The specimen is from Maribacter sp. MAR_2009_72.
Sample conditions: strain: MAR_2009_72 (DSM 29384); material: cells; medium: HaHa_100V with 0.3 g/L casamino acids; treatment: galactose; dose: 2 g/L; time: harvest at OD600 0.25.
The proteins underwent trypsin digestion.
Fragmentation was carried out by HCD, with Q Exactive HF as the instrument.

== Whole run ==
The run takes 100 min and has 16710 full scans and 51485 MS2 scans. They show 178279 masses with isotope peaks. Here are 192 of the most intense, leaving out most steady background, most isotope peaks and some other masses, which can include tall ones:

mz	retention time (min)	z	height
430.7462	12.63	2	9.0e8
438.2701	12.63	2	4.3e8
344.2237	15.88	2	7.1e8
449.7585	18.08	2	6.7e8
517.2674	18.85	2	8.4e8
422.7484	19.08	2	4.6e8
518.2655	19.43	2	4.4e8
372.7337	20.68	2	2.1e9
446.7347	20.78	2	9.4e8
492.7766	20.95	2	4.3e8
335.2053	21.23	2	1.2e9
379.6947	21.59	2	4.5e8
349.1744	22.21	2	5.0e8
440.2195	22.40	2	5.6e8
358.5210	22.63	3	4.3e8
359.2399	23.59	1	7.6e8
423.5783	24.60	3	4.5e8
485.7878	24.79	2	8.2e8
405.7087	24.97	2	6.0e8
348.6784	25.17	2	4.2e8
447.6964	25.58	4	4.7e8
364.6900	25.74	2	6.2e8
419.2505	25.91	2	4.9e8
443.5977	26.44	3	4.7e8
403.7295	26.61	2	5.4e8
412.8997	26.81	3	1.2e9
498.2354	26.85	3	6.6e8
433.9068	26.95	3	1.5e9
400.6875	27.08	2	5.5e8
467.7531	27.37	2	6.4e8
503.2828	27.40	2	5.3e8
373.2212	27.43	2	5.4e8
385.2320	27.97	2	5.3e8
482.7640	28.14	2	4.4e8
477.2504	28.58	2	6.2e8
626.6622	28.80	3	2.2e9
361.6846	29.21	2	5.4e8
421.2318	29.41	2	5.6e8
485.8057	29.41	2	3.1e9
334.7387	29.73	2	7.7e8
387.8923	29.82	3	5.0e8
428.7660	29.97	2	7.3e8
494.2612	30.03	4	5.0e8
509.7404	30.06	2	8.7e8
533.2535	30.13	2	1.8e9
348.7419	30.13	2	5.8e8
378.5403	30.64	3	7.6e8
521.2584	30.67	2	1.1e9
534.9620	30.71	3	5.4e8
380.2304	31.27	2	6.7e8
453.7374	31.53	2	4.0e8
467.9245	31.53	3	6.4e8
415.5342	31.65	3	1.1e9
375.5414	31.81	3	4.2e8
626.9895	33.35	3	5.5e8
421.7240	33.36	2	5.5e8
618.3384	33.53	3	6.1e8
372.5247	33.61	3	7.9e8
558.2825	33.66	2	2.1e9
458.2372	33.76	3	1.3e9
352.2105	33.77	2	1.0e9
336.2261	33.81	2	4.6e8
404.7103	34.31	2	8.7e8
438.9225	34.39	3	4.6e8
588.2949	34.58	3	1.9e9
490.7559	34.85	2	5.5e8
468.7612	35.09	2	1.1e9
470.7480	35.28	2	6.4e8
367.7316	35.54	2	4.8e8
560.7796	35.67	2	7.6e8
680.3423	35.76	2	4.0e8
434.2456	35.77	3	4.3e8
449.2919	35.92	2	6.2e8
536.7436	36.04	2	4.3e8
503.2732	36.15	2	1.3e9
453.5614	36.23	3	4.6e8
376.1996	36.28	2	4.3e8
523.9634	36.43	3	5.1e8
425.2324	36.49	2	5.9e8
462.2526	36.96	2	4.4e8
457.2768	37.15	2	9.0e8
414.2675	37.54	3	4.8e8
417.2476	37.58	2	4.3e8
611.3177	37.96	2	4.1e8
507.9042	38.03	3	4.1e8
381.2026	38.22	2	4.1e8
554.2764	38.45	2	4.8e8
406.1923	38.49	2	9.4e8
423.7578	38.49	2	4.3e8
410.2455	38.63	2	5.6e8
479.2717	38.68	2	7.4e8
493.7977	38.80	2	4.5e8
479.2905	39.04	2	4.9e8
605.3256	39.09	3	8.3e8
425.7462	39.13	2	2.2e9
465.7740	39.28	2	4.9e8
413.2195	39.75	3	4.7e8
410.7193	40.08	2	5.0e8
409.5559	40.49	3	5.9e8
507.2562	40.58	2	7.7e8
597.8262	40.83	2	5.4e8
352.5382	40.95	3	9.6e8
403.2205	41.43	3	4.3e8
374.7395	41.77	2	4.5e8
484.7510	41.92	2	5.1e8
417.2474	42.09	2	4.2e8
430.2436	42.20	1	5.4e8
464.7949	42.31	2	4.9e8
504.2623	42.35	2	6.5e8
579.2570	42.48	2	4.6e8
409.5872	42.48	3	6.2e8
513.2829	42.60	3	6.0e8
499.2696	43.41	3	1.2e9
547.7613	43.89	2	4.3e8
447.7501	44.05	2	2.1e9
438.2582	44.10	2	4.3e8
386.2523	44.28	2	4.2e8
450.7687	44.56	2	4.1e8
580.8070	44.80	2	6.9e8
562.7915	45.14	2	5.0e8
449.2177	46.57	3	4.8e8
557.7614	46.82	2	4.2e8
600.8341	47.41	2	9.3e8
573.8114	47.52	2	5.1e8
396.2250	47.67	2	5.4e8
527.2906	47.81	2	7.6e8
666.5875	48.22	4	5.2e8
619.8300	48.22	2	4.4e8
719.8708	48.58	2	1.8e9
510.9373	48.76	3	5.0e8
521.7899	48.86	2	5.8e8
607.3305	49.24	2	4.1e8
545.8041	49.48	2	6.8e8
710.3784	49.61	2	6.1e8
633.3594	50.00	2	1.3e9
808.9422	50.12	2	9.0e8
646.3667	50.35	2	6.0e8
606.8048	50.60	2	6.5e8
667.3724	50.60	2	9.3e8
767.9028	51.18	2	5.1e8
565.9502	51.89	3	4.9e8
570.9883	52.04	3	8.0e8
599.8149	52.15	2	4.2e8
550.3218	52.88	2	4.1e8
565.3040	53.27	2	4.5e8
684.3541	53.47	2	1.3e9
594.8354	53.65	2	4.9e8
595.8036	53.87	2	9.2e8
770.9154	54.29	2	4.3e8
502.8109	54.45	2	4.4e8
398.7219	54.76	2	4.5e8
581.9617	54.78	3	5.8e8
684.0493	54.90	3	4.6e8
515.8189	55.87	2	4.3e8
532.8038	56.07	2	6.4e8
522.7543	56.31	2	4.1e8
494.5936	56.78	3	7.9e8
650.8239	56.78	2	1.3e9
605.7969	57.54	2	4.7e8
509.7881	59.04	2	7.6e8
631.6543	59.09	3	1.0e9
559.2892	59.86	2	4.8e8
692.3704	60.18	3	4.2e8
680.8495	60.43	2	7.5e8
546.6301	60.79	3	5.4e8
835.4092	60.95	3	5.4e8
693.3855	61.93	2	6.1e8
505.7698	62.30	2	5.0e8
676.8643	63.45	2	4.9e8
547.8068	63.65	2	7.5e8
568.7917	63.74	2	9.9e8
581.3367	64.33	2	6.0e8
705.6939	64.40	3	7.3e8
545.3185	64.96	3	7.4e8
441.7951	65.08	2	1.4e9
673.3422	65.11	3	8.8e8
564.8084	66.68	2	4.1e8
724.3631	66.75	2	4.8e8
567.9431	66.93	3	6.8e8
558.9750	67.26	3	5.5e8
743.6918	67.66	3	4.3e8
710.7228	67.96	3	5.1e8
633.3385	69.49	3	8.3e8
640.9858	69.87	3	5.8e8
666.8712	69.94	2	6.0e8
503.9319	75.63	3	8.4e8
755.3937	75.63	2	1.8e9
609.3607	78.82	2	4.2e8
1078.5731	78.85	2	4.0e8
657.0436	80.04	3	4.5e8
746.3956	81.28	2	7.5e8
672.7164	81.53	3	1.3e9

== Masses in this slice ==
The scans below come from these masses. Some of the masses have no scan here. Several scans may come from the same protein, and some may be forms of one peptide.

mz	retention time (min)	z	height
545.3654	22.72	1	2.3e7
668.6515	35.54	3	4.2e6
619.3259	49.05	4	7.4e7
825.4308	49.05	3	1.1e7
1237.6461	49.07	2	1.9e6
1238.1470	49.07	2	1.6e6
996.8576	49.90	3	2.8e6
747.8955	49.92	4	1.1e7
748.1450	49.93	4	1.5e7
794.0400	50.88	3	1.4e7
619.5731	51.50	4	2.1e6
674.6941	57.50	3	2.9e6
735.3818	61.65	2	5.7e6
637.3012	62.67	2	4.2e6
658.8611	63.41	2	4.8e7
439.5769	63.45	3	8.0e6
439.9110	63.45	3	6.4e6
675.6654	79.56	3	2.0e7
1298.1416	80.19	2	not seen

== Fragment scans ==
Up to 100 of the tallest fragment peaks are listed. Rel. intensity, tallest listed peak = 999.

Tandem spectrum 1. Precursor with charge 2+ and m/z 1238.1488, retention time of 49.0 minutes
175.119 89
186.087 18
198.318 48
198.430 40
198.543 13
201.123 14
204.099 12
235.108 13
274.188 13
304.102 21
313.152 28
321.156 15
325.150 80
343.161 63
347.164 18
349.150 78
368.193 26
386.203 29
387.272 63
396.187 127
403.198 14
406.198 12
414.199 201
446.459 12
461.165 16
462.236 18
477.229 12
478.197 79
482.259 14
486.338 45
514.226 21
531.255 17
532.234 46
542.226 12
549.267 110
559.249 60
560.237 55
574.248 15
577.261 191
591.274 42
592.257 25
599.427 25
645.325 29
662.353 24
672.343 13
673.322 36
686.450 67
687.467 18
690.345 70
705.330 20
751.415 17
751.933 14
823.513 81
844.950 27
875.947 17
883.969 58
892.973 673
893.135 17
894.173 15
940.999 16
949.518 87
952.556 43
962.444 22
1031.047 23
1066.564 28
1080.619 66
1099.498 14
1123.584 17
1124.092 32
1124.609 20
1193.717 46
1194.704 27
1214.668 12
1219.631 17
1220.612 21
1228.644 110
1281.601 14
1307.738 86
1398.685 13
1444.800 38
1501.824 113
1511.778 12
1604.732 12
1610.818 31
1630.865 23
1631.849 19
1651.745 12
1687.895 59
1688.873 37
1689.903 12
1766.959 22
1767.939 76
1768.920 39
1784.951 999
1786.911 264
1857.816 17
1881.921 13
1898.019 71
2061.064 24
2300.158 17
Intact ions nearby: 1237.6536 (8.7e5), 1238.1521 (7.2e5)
Assignment: EVNAYIPGEGHNLQEHSIVLVR selected as M+1
Posterior probability: 0.99
Other contenders: nothing close
Source protein: Small ribosomal subunit protein uS12 (rpsL, A0A1H4N8U5, Maribacter dokdonensis)
Marked peaks: 175.119 -> y1, 186.087 -> int NA, 201.123 -> a2, 235.108 -> int AY, 274.188 -> y2, 325.150 -> b3-H2O, 343.161 -> b3, 349.150 -> int NAY, 386.203 -> a4, 387.272 -> y3, 396.187 -> b4-H2O, 414.199 -> b4, 462.236 -> int NAYI, 486.338 -> y4, 549.267 -> a5, 559.249 -> b5-H2O, 560.237 -> b5-NH3, 577.261 -> b5, 599.427 -> y5, 662.353 -> a6, 672.343 -> b6-H2O, 673.322 -> b6-NH3, 686.450 -> y6, 690.345 -> b6, 751.415 -> y13++, 823.513 -> y7, 883.969 -> y16-H2O++, 892.973 -> y16++, 940.999 -> y17-NH3++, 949.518 -> y17++, 952.556 -> y8, 1031.047 -> y18++, 1066.564 -> y19++, 1080.619 -> y9, 1123.584 -> y20++, 1124.092 -> y20++ M+1, 1228.644 -> p-H2O++, 1307.738 -> y11, 1444.800 -> y12, 1501.824 -> y13, 1630.865 -> y14, 1687.895 -> y15, 1784.951 -> y16, 1898.019 -> y17, 2061.064 -> y18, 2300.158 -> b21

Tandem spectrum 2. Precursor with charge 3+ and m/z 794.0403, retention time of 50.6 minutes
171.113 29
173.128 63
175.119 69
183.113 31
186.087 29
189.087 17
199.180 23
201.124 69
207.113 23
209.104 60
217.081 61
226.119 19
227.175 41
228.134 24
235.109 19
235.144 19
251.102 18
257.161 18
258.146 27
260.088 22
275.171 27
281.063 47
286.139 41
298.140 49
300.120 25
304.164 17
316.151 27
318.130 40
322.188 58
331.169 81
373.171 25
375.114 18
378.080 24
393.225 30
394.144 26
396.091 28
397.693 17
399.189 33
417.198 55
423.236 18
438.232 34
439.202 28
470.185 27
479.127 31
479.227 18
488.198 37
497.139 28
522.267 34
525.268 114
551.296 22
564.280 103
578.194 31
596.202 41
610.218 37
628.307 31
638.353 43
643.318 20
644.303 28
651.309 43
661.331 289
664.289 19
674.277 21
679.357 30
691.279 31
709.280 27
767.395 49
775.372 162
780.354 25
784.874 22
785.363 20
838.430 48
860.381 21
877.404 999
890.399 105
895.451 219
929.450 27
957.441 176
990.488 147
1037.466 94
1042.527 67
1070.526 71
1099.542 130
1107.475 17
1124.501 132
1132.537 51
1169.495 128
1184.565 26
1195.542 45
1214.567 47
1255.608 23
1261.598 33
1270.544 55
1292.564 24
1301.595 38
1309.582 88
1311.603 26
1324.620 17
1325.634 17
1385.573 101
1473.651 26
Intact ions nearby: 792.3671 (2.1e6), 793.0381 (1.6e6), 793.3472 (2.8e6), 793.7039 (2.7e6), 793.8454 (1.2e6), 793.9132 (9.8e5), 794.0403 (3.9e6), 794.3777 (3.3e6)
Assignment: AHLTQGADYINASFDNPPYER selected as M+1
Posterior probability: 0.99
Other contenders: nothing close
Marked peaks: 175.119 -> y1, 186.087 -> int QG, 207.113 -> int SF-CO, 209.104 -> b2, 228.134 -> int IN, 235.109 -> int SF, 304.164 -> y2, 322.188 -> b3, 331.169 -> y5++, 397.693 -> b8++, 423.236 -> b4, 479.227 -> b9++, 551.296 -> b5, 564.280 -> y4, 628.307 -> b12++, 643.318 -> y5-H2O, 644.303 -> y5-NH3, 661.331 -> y5, 679.357 -> b7, 775.372 -> y6, 877.404 -> y15-H2O++, 890.399 -> y7, 929.450 -> a9, 957.441 -> b9, 1037.466 -> y8, 1042.527 -> a10, 1070.526 -> b10, 1107.475 -> y9-NH3, 1124.501 -> y9, 1184.565 -> b11, 1195.542 -> y10, 1255.608 -> b12, 1292.564 -> y11-NH3, 1309.582 -> y11, 1324.620 -> b13-H2O, 1325.634 -> b13-H2O M+1

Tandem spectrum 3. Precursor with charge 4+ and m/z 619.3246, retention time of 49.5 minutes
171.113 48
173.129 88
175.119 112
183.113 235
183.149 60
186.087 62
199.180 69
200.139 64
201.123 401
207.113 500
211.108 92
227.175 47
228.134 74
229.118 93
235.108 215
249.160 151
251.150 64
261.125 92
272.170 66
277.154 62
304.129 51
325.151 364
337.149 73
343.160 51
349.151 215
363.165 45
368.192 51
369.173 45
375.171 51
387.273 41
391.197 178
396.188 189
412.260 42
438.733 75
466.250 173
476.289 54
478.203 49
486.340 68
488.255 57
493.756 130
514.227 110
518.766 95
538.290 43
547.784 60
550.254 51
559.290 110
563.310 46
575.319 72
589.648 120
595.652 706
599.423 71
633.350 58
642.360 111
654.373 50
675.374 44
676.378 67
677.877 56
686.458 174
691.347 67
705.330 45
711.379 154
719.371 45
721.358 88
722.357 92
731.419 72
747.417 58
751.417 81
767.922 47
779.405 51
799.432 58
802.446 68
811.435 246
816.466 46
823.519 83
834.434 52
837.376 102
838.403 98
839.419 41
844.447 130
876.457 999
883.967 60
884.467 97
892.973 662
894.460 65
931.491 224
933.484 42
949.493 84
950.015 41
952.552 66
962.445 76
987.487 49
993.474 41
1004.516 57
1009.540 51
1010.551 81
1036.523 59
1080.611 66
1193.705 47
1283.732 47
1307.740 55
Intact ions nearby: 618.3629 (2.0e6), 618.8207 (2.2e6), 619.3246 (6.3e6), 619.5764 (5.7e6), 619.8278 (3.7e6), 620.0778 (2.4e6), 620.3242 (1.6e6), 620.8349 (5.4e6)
Assignment: EVNAYIPGEGHNLQEHSIVLVR
Posterior probability: 0.99
Other contenders: nothing close
Source protein: Small ribosomal subunit protein uS12 (rpsL, A0A1H4N8U5, Maribacter dokdonensis)
Marked peaks: 175.119 -> y1, 201.123 -> a2, 211.108 -> b2-H2O, 229.118 -> b2, 325.151 -> b3-H2O, 343.160 -> b3, 349.151 -> int NAY, 387.273 -> y3, 396.188 -> b4-H2O, 412.260 -> y7++, 478.203 -> int PGEGH, 486.340 -> y4, 563.310 -> y15+++, 595.652 -> y16+++, 599.423 -> y5, 633.350 -> y17+++, 654.373 -> y11++, 686.458 -> y6, 711.379 -> y19+++, 751.417 -> y13++, 823.519 -> y7, 844.447 -> y15++, 883.967 -> y16-H2O++, 884.467 -> y16-NH3++, 892.973 -> y16++, 952.552 -> y8, 1080.611 -> y9, 1193.705 -> y10, 1307.740 -> y11

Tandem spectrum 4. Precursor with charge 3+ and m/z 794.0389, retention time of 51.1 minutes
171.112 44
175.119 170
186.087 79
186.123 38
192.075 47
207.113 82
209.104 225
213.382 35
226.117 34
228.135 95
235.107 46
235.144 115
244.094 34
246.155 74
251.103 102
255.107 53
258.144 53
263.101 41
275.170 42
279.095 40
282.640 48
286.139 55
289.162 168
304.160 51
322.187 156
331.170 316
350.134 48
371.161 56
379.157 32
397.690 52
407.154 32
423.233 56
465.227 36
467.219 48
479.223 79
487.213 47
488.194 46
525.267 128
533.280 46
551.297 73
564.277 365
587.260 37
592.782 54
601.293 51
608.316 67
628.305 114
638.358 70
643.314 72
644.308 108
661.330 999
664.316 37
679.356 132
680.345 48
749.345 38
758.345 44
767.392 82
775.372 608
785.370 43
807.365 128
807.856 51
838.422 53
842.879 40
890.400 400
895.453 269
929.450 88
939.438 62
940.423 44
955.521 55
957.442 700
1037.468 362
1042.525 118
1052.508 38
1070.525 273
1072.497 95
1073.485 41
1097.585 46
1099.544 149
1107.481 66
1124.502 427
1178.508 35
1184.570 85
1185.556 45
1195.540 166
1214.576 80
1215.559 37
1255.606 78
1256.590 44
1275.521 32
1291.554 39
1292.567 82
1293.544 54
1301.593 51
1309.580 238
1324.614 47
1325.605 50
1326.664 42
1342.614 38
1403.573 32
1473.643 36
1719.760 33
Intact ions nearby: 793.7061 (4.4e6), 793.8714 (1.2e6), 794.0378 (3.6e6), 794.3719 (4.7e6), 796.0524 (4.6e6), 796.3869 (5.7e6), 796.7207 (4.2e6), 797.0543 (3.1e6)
Assignment: AHLTQGADYINASFDNPPYER selected as M+1
Posterior probability: 0.99
Other contenders: nothing close
Marked peaks: 175.119 -> y1, 186.087 -> int QG, 207.113 -> int SF-CO, 209.104 -> b2, 228.135 -> int IN, 235.107 -> int SF, 244.094 -> int GAD, 251.103 -> int DY-CO, 263.101 -> int FD, 279.095 -> int DY, 282.640 -> y4++, 304.160 -> y2, 322.187 -> b3, 331.170 -> y5++, 350.134 -> int ADY, 397.690 -> b8++, 407.154 -> int GADY, 423.233 -> b4, 467.219 -> y3, 479.223 -> b9++, 533.280 -> b5-H2O, 551.297 -> b5, 564.277 -> y4, 592.782 -> b11++, 608.316 -> b6, 628.305 -> b12++, 643.314 -> y5-H2O, 644.308 -> y5-NH3, 661.330 -> y5, 679.356 -> b7, 758.345 -> y6-NH3, 775.372 -> y6, 890.400 -> y7, 929.450 -> a9, 939.438 -> b9-H2O, 940.423 -> b9-NH3, 957.442 -> b9, 1037.468 -> y8, 1042.525 -> a10, 1052.508 -> b10-H2O, 1070.525 -> b10, 1107.481 -> y9-NH3, 1124.502 -> y9, 1178.508 -> y10-NH3, 1184.570 -> b11, 1195.540 -> y10, 1255.606 -> b12, 1291.554 -> y11-H2O, 1292.567 -> y11-NH3, 1309.580 -> y11, 1324.614 -> b13-H2O, 1325.605 -> b13-NH3

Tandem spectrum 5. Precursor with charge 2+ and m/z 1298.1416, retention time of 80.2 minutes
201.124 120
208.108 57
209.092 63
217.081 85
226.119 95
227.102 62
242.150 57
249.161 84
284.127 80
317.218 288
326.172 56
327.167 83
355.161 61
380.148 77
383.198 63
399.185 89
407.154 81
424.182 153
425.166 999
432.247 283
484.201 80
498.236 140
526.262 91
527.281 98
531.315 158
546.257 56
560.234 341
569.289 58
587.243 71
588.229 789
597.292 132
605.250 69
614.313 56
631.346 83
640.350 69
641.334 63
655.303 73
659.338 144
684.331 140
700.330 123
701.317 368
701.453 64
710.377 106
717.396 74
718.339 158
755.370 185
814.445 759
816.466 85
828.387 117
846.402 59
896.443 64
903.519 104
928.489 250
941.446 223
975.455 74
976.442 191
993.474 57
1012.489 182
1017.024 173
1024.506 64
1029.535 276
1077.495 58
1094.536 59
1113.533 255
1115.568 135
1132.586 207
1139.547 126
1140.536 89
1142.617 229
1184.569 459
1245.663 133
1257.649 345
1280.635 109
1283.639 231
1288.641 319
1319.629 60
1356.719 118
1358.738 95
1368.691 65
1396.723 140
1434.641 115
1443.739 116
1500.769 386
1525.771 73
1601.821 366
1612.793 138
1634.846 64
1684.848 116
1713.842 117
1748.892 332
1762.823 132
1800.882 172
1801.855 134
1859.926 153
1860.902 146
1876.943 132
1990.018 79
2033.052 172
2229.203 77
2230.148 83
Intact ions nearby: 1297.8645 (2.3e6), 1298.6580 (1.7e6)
Assignment: QPTDYLQFTGSVDITNPWVDGLK selected as M+1
Posterior probability: 0.99
Other contenders: nothing close
Marked peaks: 208.108 -> b2-H2O, 209.092 -> b2-NH3, 217.081 -> int TD, 226.119 -> b2, 242.150 -> int LQ, 317.218 -> y3, 327.167 -> b3, 380.148 -> int TDY, 424.182 -> b4-H2O, 425.166 -> b4-NH3, 432.247 -> y4, 498.236 -> int PWVD, 531.315 -> y5, 587.243 -> b5-H2O, 588.229 -> b5-NH3, 605.250 -> b5, 700.330 -> b6-H2O, 701.317 -> b6-NH3, 717.396 -> y6, 718.339 -> b6, 814.445 -> y7, 828.387 -> b7-H2O, 846.402 -> b7, 928.489 -> y8, 975.455 -> b8-H2O, 976.442 -> b8-NH3, 993.474 -> b8, 1029.535 -> y9, 1077.495 -> b9-NH3, 1142.617 -> y10, 1257.649 -> y11, 1288.641 -> p-H2O++, 1319.629 -> b12-H2O, 1356.719 -> y12, 1434.641 -> b13-H2O, 1443.739 -> y13, 1500.769 -> y14, 1601.821 -> y15, 1748.892 -> y16, 1762.823 -> b16-H2O, 1859.926 -> y17-NH3, 1876.943 -> y17, 1990.018 -> y18

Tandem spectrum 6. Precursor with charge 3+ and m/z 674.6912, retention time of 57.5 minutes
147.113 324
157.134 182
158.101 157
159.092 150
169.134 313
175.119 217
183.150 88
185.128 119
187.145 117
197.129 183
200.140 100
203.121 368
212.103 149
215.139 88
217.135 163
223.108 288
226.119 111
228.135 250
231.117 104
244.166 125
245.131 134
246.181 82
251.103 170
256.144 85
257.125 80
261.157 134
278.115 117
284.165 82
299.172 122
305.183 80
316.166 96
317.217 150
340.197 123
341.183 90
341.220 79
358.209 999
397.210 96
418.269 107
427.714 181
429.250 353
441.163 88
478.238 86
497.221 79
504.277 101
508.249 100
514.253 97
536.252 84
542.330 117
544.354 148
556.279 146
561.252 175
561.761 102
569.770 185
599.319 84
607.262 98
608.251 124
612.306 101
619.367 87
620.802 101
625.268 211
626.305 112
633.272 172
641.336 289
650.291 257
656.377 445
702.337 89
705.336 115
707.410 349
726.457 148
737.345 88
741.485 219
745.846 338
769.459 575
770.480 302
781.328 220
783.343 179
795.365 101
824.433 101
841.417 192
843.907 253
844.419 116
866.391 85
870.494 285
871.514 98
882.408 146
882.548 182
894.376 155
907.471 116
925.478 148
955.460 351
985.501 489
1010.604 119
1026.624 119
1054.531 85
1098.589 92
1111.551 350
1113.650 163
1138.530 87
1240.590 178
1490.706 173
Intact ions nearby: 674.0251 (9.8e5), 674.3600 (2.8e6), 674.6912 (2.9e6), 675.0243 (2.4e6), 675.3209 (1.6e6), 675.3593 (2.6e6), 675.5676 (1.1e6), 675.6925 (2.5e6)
Assignment: DGMHKDVVQQILNIAPNK selected as M+2
Posterior probability: 0.99
Other contenders: nothing close
Marked peaks: 147.113 -> y1, 261.157 -> y2, 299.172 -> int NIA, 340.197 -> y3-H2O, 341.183 -> y3-NH3, 341.220 -> int ILN, 358.209 -> y3, 429.250 -> y4, 441.163 -> b4, 497.221 -> b9-NH3++, 542.330 -> y5, 561.252 -> b10-NH3++, 569.770 -> b10++, 619.367 -> y11++, 626.305 -> b11++, 656.377 -> y6, 769.459 -> y7, 783.343 -> b7, 882.408 -> b8, 882.548 -> y8, 1010.604 -> y9, 1138.530 -> b10

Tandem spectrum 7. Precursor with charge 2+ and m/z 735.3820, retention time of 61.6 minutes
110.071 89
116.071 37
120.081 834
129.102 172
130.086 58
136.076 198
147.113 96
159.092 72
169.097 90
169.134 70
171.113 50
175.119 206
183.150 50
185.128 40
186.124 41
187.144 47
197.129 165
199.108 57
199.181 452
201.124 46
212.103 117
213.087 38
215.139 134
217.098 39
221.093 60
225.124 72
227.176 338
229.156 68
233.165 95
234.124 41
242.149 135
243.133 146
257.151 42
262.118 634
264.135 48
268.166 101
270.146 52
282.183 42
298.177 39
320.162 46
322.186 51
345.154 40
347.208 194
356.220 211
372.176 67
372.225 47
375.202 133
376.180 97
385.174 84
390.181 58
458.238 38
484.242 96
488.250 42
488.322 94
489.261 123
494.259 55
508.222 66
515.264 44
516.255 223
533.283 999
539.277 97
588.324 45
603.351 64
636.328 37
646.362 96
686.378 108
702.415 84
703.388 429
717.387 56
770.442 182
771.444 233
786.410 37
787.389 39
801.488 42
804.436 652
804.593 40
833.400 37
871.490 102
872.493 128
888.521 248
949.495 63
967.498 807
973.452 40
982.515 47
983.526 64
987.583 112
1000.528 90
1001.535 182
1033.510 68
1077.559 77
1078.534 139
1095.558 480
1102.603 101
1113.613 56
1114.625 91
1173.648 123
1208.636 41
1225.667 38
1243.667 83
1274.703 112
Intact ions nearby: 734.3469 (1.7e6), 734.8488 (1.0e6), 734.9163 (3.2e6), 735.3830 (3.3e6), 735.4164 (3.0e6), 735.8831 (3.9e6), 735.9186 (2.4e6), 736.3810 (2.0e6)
Assignment: GGFIQYTGIPNFR
Posterior probability: 0.99
Other contenders: nothing close
Marked peaks: 120.081 -> immonium F, 136.076 -> immonium Y, 171.113 -> int GI, 175.119 -> y1, 212.103 -> int PN, 234.124 -> a3, 242.149 -> int IQ, 262.118 -> b3, 268.166 -> int GIP, 322.186 -> y2, 347.208 -> a4, 375.202 -> b4, 516.255 -> y4-NH3, 533.283 -> y4, 539.277 -> y9-H2O++, 646.362 -> y5, 703.388 -> y6, 804.436 -> y7, 949.495 -> y8-H2O, 967.498 -> y8, 1078.534 -> y9-NH3, 1095.558 -> y9, 1208.636 -> y10
Probable second peptide in the scan: LLEIETPALINDK, 2+, precursor 734.92. Ions: 147.113 -> y1, 227.176 -> b2, 356.220 -> b3, 376.180 -> y3, 770.442 -> y7, 871.490 -> y8, 1000.528 -> y9, 1113.613 -> y10

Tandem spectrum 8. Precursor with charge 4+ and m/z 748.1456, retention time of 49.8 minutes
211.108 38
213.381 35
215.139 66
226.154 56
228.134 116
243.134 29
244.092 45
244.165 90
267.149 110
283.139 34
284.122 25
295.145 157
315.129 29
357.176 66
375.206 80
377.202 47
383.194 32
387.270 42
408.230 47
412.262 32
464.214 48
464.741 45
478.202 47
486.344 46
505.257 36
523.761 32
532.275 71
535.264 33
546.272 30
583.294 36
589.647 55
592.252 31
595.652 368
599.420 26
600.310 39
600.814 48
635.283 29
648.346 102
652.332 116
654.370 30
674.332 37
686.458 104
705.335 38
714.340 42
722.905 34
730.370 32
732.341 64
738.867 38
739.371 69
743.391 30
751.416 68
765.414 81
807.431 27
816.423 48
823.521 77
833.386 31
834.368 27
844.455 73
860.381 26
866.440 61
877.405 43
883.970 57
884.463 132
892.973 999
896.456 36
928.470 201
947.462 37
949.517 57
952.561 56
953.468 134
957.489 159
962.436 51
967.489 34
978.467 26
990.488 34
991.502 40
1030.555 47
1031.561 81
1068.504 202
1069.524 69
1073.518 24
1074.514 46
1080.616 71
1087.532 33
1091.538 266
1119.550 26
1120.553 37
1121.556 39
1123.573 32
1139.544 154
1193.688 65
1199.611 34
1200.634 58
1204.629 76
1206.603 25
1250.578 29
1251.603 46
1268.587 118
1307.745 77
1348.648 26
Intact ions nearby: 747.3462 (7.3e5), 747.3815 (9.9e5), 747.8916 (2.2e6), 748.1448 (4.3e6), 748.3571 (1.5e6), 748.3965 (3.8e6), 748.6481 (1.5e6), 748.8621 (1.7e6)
Assignment: LTN(+0.98)GKEVNAYIPGEGHNLQEHSIVLVR selected as M+1
Posterior probability: 0.90
Other contenders: nothing close
Source protein: Small ribosomal subunit protein uS12 (rpsL, A0A1H4N8U5, Maribacter dokdonensis)
Marked peaks: 215.139 -> b2, 228.134 -> int NL, 244.092 -> int GEG, 284.122 -> int PGE, 387.270 -> y3, 412.262 -> y7++, 464.741 -> b9++, 478.202 -> int PGEGH, 486.344 -> y4, 546.272 -> b10++, 592.252 -> int PGEGHN, 595.652 -> y16+++, 599.420 -> y5, 654.370 -> y11++, 686.458 -> y6, 722.905 -> y12++, 743.391 -> b7, 751.416 -> y13++, 807.431 -> y14-NH3++, 823.521 -> y7, 844.455 -> y15++, 883.970 -> y16-H2O++, 884.463 -> y16-NH3++, 892.973 -> y16++, 928.470 -> b9, 949.517 -> y17++, 952.561 -> y8, 1073.518 -> b10-H2O, 1074.514 -> b10-NH3, 1080.616 -> y9, 1091.538 -> b10, 1123.573 -> y20++, 1193.688 -> y10, 1204.629 -> b11, 1307.745 -> y11

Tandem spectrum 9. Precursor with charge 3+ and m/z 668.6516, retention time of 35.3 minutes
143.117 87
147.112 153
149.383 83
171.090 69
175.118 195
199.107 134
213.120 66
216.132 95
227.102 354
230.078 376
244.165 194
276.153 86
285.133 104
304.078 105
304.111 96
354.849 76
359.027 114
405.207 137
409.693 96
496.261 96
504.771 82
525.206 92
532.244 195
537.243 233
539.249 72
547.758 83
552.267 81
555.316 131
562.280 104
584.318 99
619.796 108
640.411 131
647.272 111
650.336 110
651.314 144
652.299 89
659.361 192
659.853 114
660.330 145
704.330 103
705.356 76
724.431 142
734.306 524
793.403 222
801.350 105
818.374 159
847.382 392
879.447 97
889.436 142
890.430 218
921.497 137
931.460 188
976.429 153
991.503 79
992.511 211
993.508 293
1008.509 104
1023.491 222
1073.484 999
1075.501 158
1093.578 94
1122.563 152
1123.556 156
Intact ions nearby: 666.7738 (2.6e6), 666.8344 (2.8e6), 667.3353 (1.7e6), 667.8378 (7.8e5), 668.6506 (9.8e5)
Assignment: FKEANNNLPEISN(+0.98)NENR
Posterior probability: 0.90
Other contenders: nothing close
Marked peaks: 175.118 -> y1, 405.207 -> b3, 409.693 -> b7++, 532.244 -> y4, 537.243 -> y9++, 647.272 -> y5, 704.330 -> b6, 734.306 -> y6, 801.350 -> b7-NH3, 818.374 -> b7, 847.382 -> y7, 931.460 -> b8, 976.429 -> y8, 1073.484 -> y9

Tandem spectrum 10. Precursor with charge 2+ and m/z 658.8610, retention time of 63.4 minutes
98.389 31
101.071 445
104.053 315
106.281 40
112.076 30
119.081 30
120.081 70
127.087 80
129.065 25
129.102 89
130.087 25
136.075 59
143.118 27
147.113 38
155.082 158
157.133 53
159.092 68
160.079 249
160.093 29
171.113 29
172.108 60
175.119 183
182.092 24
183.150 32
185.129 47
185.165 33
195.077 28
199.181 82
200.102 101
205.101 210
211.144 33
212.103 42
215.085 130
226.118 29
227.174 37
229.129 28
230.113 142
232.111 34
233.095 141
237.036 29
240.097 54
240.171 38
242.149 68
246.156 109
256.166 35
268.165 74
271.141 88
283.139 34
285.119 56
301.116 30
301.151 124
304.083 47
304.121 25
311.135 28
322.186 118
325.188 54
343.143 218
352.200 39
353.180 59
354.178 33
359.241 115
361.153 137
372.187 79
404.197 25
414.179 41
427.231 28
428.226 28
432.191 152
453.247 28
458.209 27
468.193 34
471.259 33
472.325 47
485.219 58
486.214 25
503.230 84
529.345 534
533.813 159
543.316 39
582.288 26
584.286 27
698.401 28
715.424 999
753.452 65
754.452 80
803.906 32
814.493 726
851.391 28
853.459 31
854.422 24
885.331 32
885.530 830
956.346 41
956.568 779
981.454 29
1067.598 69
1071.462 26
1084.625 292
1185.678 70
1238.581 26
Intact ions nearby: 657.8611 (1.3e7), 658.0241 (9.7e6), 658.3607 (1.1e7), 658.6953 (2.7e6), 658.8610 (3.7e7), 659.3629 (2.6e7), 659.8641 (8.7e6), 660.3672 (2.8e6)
Assignment: MTQAAVWGLLAR
Posterior probability: 0.99
Other contenders: nothing close
Marked peaks: 101.071 -> immonium Q, 104.053 -> immonium M, 143.118 -> int AV-CO, 157.133 -> int LA-CO, 159.092 -> immonium W, 171.113 -> int AV, 172.108 -> int QA-CO, 175.119 -> y1, 185.129 -> int LA, 199.181 -> int LL-CO, 200.102 -> int QA, 205.101 -> a2, 212.103 -> int TQ-H2O, 215.085 -> b2-H2O, 227.174 -> int LL, 229.129 -> y2-NH3, 230.113 -> int TQ, 233.095 -> b2, 242.149 -> int AAV, 246.156 -> y2, 271.141 -> int QAA, 283.139 -> int TQA-H2O, 301.151 -> int TQA, 343.143 -> b3-H2O, 359.241 -> y3, 361.153 -> b3, 372.187 -> int TQAA, 404.197 -> a4, 414.179 -> b4-H2O, 428.226 -> int AAVW, 432.191 -> b4, 472.325 -> y4, 485.219 -> b5-H2O, 503.230 -> b5, 529.345 -> y5, 584.286 -> b6-H2O, 698.401 -> y6-NH3, 715.424 -> y6, 814.493 -> y7, 885.530 -> y8, 956.568 -> y9, 1067.598 -> y10-NH3, 1084.625 -> y10, 1185.678 -> y11

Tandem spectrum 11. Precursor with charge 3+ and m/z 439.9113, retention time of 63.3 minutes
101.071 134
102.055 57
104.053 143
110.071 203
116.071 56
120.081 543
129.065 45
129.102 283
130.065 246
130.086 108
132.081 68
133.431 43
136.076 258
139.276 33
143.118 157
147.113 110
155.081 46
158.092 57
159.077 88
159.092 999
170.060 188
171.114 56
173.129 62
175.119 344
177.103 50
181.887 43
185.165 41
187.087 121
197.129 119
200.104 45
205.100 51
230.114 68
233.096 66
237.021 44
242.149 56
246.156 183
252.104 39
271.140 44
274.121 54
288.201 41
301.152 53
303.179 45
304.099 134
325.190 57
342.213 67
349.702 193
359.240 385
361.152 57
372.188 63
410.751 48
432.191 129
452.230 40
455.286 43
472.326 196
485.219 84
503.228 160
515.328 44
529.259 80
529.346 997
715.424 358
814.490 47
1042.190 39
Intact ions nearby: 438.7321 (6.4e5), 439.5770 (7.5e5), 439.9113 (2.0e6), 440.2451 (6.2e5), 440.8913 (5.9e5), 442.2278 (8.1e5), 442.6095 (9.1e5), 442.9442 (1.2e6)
Assignment: MTQAAVWGLLAR selected as M+1
Posterior probability: 0.99
Other contenders: nothing close
Marked peaks: 101.071 -> immonium Q, 104.053 -> immonium M, 143.118 -> int AV-CO, 158.092 -> y1-NH3, 159.092 -> immonium W, 171.114 -> int AV, 175.119 -> y1, 200.104 -> int QA, 205.100 -> a2, 230.114 -> int TQ, 233.096 -> b2, 242.149 -> int AAV, 246.156 -> y2, 271.140 -> int QAA, 301.152 -> int TQA, 342.213 -> y3-NH3, 349.702 -> y6-NH3++, 359.240 -> y3, 361.152 -> b3, 372.188 -> int TQAA, 432.191 -> b4, 472.326 -> y4, 485.219 -> b5-H2O, 503.228 -> b5, 529.346 -> y5, 715.424 -> y6, 814.490 -> y7

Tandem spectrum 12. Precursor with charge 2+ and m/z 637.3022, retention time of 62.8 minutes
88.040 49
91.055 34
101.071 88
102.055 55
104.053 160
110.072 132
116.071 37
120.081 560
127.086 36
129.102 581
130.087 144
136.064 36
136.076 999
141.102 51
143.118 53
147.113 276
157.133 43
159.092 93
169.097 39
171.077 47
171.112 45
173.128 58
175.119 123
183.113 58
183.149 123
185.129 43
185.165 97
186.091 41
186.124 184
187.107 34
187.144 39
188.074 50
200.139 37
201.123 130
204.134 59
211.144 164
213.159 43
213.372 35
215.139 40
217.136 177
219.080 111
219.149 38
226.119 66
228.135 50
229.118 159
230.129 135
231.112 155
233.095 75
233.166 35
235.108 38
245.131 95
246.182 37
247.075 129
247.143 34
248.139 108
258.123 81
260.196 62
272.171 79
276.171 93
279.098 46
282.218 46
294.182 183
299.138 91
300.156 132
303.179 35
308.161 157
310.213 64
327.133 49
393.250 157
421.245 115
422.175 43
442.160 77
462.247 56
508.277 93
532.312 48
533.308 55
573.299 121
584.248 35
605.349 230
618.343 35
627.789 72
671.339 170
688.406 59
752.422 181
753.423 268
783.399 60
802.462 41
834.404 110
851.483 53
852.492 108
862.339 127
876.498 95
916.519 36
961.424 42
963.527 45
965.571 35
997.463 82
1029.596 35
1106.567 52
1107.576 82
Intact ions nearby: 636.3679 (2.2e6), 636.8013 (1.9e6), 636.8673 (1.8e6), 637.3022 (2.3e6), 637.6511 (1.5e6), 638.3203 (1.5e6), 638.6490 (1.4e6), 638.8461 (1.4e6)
Assignment: QFYYYDVFK selected as M+1
Posterior probability: 0.99
Other contenders: nothing close
Marked peaks: 88.040 -> immonium D, 101.071 -> a1, 120.081 -> immonium F, 129.102 -> y1-H2O, 130.087 -> y1-NH3, 136.076 -> immonium Y, 147.113 -> y1, 248.139 -> a2, 258.123 -> b2-H2O, 276.171 -> y2-H2O, 294.182 -> y2, 393.250 -> y3, 422.175 -> b3-NH3, 442.160 -> int YYD, 508.277 -> y4, 584.248 -> b4-H2O, 627.789 -> p-H2O++, 671.339 -> y5, 834.404 -> y6, 862.339 -> b6-H2O, 997.463 -> y7

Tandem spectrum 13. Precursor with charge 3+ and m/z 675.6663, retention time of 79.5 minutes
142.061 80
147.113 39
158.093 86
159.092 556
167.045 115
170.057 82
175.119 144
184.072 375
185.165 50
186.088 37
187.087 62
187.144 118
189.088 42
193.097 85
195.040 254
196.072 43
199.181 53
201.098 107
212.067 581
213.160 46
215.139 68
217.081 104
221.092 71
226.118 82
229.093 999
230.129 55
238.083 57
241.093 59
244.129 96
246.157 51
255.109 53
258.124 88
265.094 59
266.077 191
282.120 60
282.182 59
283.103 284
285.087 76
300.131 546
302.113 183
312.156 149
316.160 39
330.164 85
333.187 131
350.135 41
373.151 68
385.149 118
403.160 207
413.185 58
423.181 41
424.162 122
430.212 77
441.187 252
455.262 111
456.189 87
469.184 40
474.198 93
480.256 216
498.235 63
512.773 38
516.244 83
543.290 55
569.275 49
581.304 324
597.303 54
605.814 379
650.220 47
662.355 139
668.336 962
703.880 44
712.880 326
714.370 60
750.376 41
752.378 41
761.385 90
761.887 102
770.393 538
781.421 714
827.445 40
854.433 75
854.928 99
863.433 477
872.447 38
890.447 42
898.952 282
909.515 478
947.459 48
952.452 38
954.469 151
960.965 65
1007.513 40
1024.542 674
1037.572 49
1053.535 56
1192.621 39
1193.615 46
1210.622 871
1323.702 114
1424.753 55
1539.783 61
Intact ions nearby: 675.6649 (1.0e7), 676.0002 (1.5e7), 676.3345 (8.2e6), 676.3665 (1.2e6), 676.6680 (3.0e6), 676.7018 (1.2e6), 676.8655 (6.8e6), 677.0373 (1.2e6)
Assignment: NNAWDTIWDKLSTFSAR
Posterior probability: 0.99
Other contenders: nothing close
Marked peaks: 158.093 -> y1-NH3, 159.092 -> immonium W, 175.119 -> y1, 186.088 -> int NA, 187.144 -> int TI-CO, 189.088 -> int ST, 201.098 -> a2, 212.067 -> b2-NH3, 215.139 -> int TI, 217.081 -> int DT, 229.093 -> b2, 230.129 -> int AW-CO, 244.129 -> int DK, 246.157 -> y2, 258.124 -> int AW, 282.120 -> b3-H2O, 283.103 -> b3-NH3, 300.131 -> b3, 302.113 -> int WD, 312.156 -> int DTI-H2O, 316.160 -> y3-NH3, 330.164 -> int DTI, 333.187 -> y3, 373.151 -> int AWD, 385.149 -> int WDT-H2O, 403.160 -> int WDT, 455.262 -> y8++, 469.184 -> b4-NH3, 474.198 -> int AWDT, 480.256 -> y4, 512.773 -> y9++, 516.244 -> int WDTI, 543.290 -> int IWDK, 581.304 -> y5, 597.303 -> y10-NH3++, 605.814 -> y10++, 662.355 -> y11++, 668.336 -> y6, 703.880 -> y12-H2O++, 712.880 -> y12++, 761.385 -> y13-H2O++, 761.887 -> y13-NH3++, 770.393 -> y13++, 781.421 -> y7, 854.433 -> y14-H2O++, 854.928 -> y14-NH3++, 863.433 -> y14++, 890.447 -> y15-NH3++, 898.952 -> y15++, 909.515 -> y8, 947.459 -> y16-NH3++, 1007.513 -> y9-NH3, 1024.542 -> y9, 1192.621 -> y10-H2O, 1193.615 -> y10-H2O M+1, 1210.622 -> y10, 1323.702 -> y11, 1424.753 -> y12, 1539.783 -> y13

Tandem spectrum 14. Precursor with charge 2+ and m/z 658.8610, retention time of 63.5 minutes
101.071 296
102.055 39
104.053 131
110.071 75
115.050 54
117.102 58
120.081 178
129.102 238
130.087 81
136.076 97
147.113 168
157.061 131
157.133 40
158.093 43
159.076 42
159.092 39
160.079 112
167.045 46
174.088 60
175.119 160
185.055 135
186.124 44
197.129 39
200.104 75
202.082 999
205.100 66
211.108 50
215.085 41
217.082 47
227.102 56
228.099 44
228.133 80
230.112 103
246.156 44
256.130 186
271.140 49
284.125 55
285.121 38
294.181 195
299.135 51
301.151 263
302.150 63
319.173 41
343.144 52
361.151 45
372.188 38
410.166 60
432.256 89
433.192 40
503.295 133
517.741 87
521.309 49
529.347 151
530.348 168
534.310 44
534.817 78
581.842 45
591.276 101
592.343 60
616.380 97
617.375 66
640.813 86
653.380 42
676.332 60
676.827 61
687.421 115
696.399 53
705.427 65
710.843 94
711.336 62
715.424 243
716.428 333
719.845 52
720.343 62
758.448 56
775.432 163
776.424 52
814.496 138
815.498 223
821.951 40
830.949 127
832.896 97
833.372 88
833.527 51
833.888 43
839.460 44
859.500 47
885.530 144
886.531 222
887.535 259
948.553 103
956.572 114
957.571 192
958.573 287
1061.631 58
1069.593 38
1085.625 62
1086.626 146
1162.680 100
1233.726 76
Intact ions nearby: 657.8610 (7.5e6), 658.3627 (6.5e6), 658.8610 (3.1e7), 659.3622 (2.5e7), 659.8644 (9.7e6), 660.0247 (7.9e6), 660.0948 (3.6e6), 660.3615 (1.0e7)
Same precursor as scan 10 and at about the same time. Shared peaks include scan 10's b3, y1, y2, y5, y6, y7, y8 and y9.
Assignment: MTQAAVWGLLAR
Posterior probability: 0.90
Other contenders: nothing close
Marked peaks: 101.071 -> immonium Q, 104.053 -> immonium M, 158.093 -> y1-NH3, 159.092 -> immonium W, 175.119 -> y1, 205.100 -> a2, 215.085 -> b2-H2O, 246.156 -> y2, 343.144 -> b3-H2O, 361.151 -> b3, 529.347 -> y5, 715.424 -> y6, 814.496 -> y7, 885.530 -> y8, 956.572 -> y9

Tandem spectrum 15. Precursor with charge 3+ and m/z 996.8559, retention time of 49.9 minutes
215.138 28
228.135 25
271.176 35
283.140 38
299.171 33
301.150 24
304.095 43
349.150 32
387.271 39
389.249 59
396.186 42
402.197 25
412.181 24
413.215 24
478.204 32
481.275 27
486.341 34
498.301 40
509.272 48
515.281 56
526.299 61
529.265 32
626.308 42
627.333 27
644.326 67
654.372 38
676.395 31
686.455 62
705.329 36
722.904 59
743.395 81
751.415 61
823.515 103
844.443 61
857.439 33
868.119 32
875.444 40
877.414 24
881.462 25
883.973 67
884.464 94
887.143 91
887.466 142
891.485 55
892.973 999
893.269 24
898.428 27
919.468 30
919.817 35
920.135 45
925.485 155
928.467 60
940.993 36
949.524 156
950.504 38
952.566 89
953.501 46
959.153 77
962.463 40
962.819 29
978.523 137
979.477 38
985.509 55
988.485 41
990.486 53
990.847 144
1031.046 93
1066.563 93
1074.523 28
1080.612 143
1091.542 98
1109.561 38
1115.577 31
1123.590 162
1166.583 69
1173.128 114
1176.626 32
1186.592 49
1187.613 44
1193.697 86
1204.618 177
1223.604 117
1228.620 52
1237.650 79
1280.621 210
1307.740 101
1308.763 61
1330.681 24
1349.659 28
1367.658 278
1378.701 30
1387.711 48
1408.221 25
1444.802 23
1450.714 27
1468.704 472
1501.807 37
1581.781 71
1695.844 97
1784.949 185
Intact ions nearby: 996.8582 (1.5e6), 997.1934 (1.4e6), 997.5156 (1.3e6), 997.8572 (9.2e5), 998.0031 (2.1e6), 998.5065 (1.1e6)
Compared with scan 3, this peptide measures about 514.28 Da heavier. Recurring here: that scan's y8, y9, y10, y11, y11++, y13++, y15++ and y16++. Moved by the same mass: scan 3's b2 to 743.395 (b7 here), b3 to 857.439 (b8 here).
Assignment: LTN(+0.98)GKEVNAYIPGEGHNLQEHSIVLVR
Posterior probability: 0.90
Other contenders: nothing close
Source protein: Small ribosomal subunit protein uS12 (rpsL, A0A1H4N8U5, Maribacter dokdonensis)
Marked peaks: 215.138 -> b2, 228.135 -> int NL, 301.150 -> int N(+0.98)GK, 349.150 -> int NAY, 387.271 -> y3, 402.197 -> int TN(+0.98)GK, 478.204 -> int PGEGH, 486.341 -> y4, 515.281 -> b5, 626.308 -> b6-H2O, 644.326 -> b6, 654.372 -> y11++, 686.455 -> y6, 722.904 -> y12++, 743.395 -> b7, 751.415 -> y13++, 823.515 -> y7, 844.443 -> y15++, 857.439 -> b8, 883.973 -> y16-H2O++, 884.464 -> y16-NH3++, 892.973 -> y16++, 898.428 -> b17++, 928.467 -> b9, 940.993 -> y17-NH3++, 949.524 -> y17++, 952.566 -> y8, 990.847 -> p-H2O+++, 1031.046 -> y18++, 1066.563 -> y19++, 1074.523 -> b10-NH3, 1080.612 -> y9, 1091.542 -> b10, 1123.590 -> y20++, 1173.128 -> y21++, 1176.626 -> a11, 1186.592 -> b11-H2O, 1187.613 -> b11-NH3, 1193.697 -> y10, 1204.618 -> b11, 1228.620 -> y22-H2O++, 1237.650 -> y22++, 1307.740 -> y11, 1349.659 -> b25-NH3++, 1378.701 -> y25-H2O++, 1387.711 -> y25++, 1444.802 -> y12, 1501.807 -> y13, 1784.949 -> y16

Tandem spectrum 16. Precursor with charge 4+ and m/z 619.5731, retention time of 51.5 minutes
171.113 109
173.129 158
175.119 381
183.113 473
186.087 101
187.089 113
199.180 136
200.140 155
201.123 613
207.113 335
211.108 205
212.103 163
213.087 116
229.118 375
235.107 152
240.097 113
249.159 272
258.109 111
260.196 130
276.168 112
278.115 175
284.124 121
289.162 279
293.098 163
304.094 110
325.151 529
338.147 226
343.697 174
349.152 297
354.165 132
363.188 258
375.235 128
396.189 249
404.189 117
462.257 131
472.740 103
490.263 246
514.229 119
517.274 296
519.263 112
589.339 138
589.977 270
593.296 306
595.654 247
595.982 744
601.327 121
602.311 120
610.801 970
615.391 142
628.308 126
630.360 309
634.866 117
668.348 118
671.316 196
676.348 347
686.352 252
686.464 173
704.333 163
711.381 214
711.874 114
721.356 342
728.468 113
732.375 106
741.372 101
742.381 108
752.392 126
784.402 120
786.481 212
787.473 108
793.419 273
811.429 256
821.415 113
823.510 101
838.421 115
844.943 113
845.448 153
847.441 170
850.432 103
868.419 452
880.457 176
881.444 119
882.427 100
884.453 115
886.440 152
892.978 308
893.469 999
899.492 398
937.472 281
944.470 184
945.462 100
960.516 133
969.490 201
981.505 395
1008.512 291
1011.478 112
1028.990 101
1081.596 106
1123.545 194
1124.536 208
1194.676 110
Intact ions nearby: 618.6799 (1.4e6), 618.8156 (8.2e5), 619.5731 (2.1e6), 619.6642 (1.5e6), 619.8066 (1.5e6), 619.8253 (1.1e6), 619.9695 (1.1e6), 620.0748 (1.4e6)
Relative to scan 3, this peptide measures about 0.99 Da heavier. Shared peaks include scan 3's b2, y1, y6 and y7. Moved by the same mass, divided by the ion's charge: that scan's y9 to 1081.596, y10 to 1194.676, y15++ to 844.943, y16++ to 893.469, y16+++ to 595.982.
Assignment: EVNAYIPGEGHNLQ(+0.98)EHSIVLVR
Posterior probability: 0.75
Other contenders: EVNAYIPGEGHN(+0.98)LQEHSIVLVR - 0.10
Localization is not certain.
Source protein: Small ribosomal subunit protein uS12 (rpsL, A0A1H4N8U5, Maribacter dokdonensis)
Marked peaks (best match): 175.119 -> y1, 201.123 -> a2, 211.108 -> b2-H2O, 229.118 -> b2, 284.124 -> int PGE, 325.151 -> b3-H2O, 349.152 -> int NAY, 396.189 -> b4-H2O, 589.339 -> y10-NH3++, 595.982 -> y16+++, 686.464 -> y6, 823.510 -> y7, 844.943 -> y15++, 845.448 -> y15++ M+1, 884.453 -> y16-H2O++, 893.469 -> y16++, 1081.596 -> y9, 1194.676 -> y10

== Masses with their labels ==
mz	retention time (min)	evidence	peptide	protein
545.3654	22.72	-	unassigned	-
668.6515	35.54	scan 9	FKEANNNLPEISN(+0.98)NENR	-
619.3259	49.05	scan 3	EVNAYIPGEGHNLQEHSIVLVR	rpsL
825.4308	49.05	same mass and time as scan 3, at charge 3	EVNAYIPGEGHNLQEHSIVLVR	rpsL
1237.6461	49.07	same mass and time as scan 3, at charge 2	EVNAYIPGEGHNLQEHSIVLVR	rpsL
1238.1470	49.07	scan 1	EVNAYIPGEGHNLQEHSIVLVR selected as M+1	rpsL
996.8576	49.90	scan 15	LTN(+0.98)GKEVNAYIPGEGHNLQEHSIVLVR	rpsL
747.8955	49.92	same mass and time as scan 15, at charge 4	LTN(+0.98)GKEVNAYIPGEGHNLQEHSIVLVR	rpsL
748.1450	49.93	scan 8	LTN(+0.98)GKEVNAYIPGEGHNLQEHSIVLVR selected as M+1	rpsL
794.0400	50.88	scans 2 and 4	AHLTQGADYINASFDNPPYER selected as M+1	-
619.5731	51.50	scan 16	EVNAYIPGEGHNLQ(+0.98)EHSIVLVR (site uncertain)	rpsL
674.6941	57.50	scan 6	DGMHKDVVQQILNIAPNK selected as M+2	-
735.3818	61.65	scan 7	GGFIQYTGIPNFR	-
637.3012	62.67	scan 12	QFYYYDVFK selected as M+1	-
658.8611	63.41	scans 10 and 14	MTQAAVWGLLAR	-
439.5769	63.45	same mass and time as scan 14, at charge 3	MTQAAVWGLLAR	-
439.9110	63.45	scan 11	MTQAAVWGLLAR selected as M+1	-
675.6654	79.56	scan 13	NNAWDTIWDKLSTFSAR	-
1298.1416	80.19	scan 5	QPTDYLQFTGSVDITNPWVDGLK selected as M+1	-

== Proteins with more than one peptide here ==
- Scans 1, 3, 8, 15 and 16: 2 peptides of Small ribosomal subunit protein uS12 (rpsL, A0A1H4N8U5, Maribacter dokdonensis). These scans cover residues 72-98 of its 139 residues.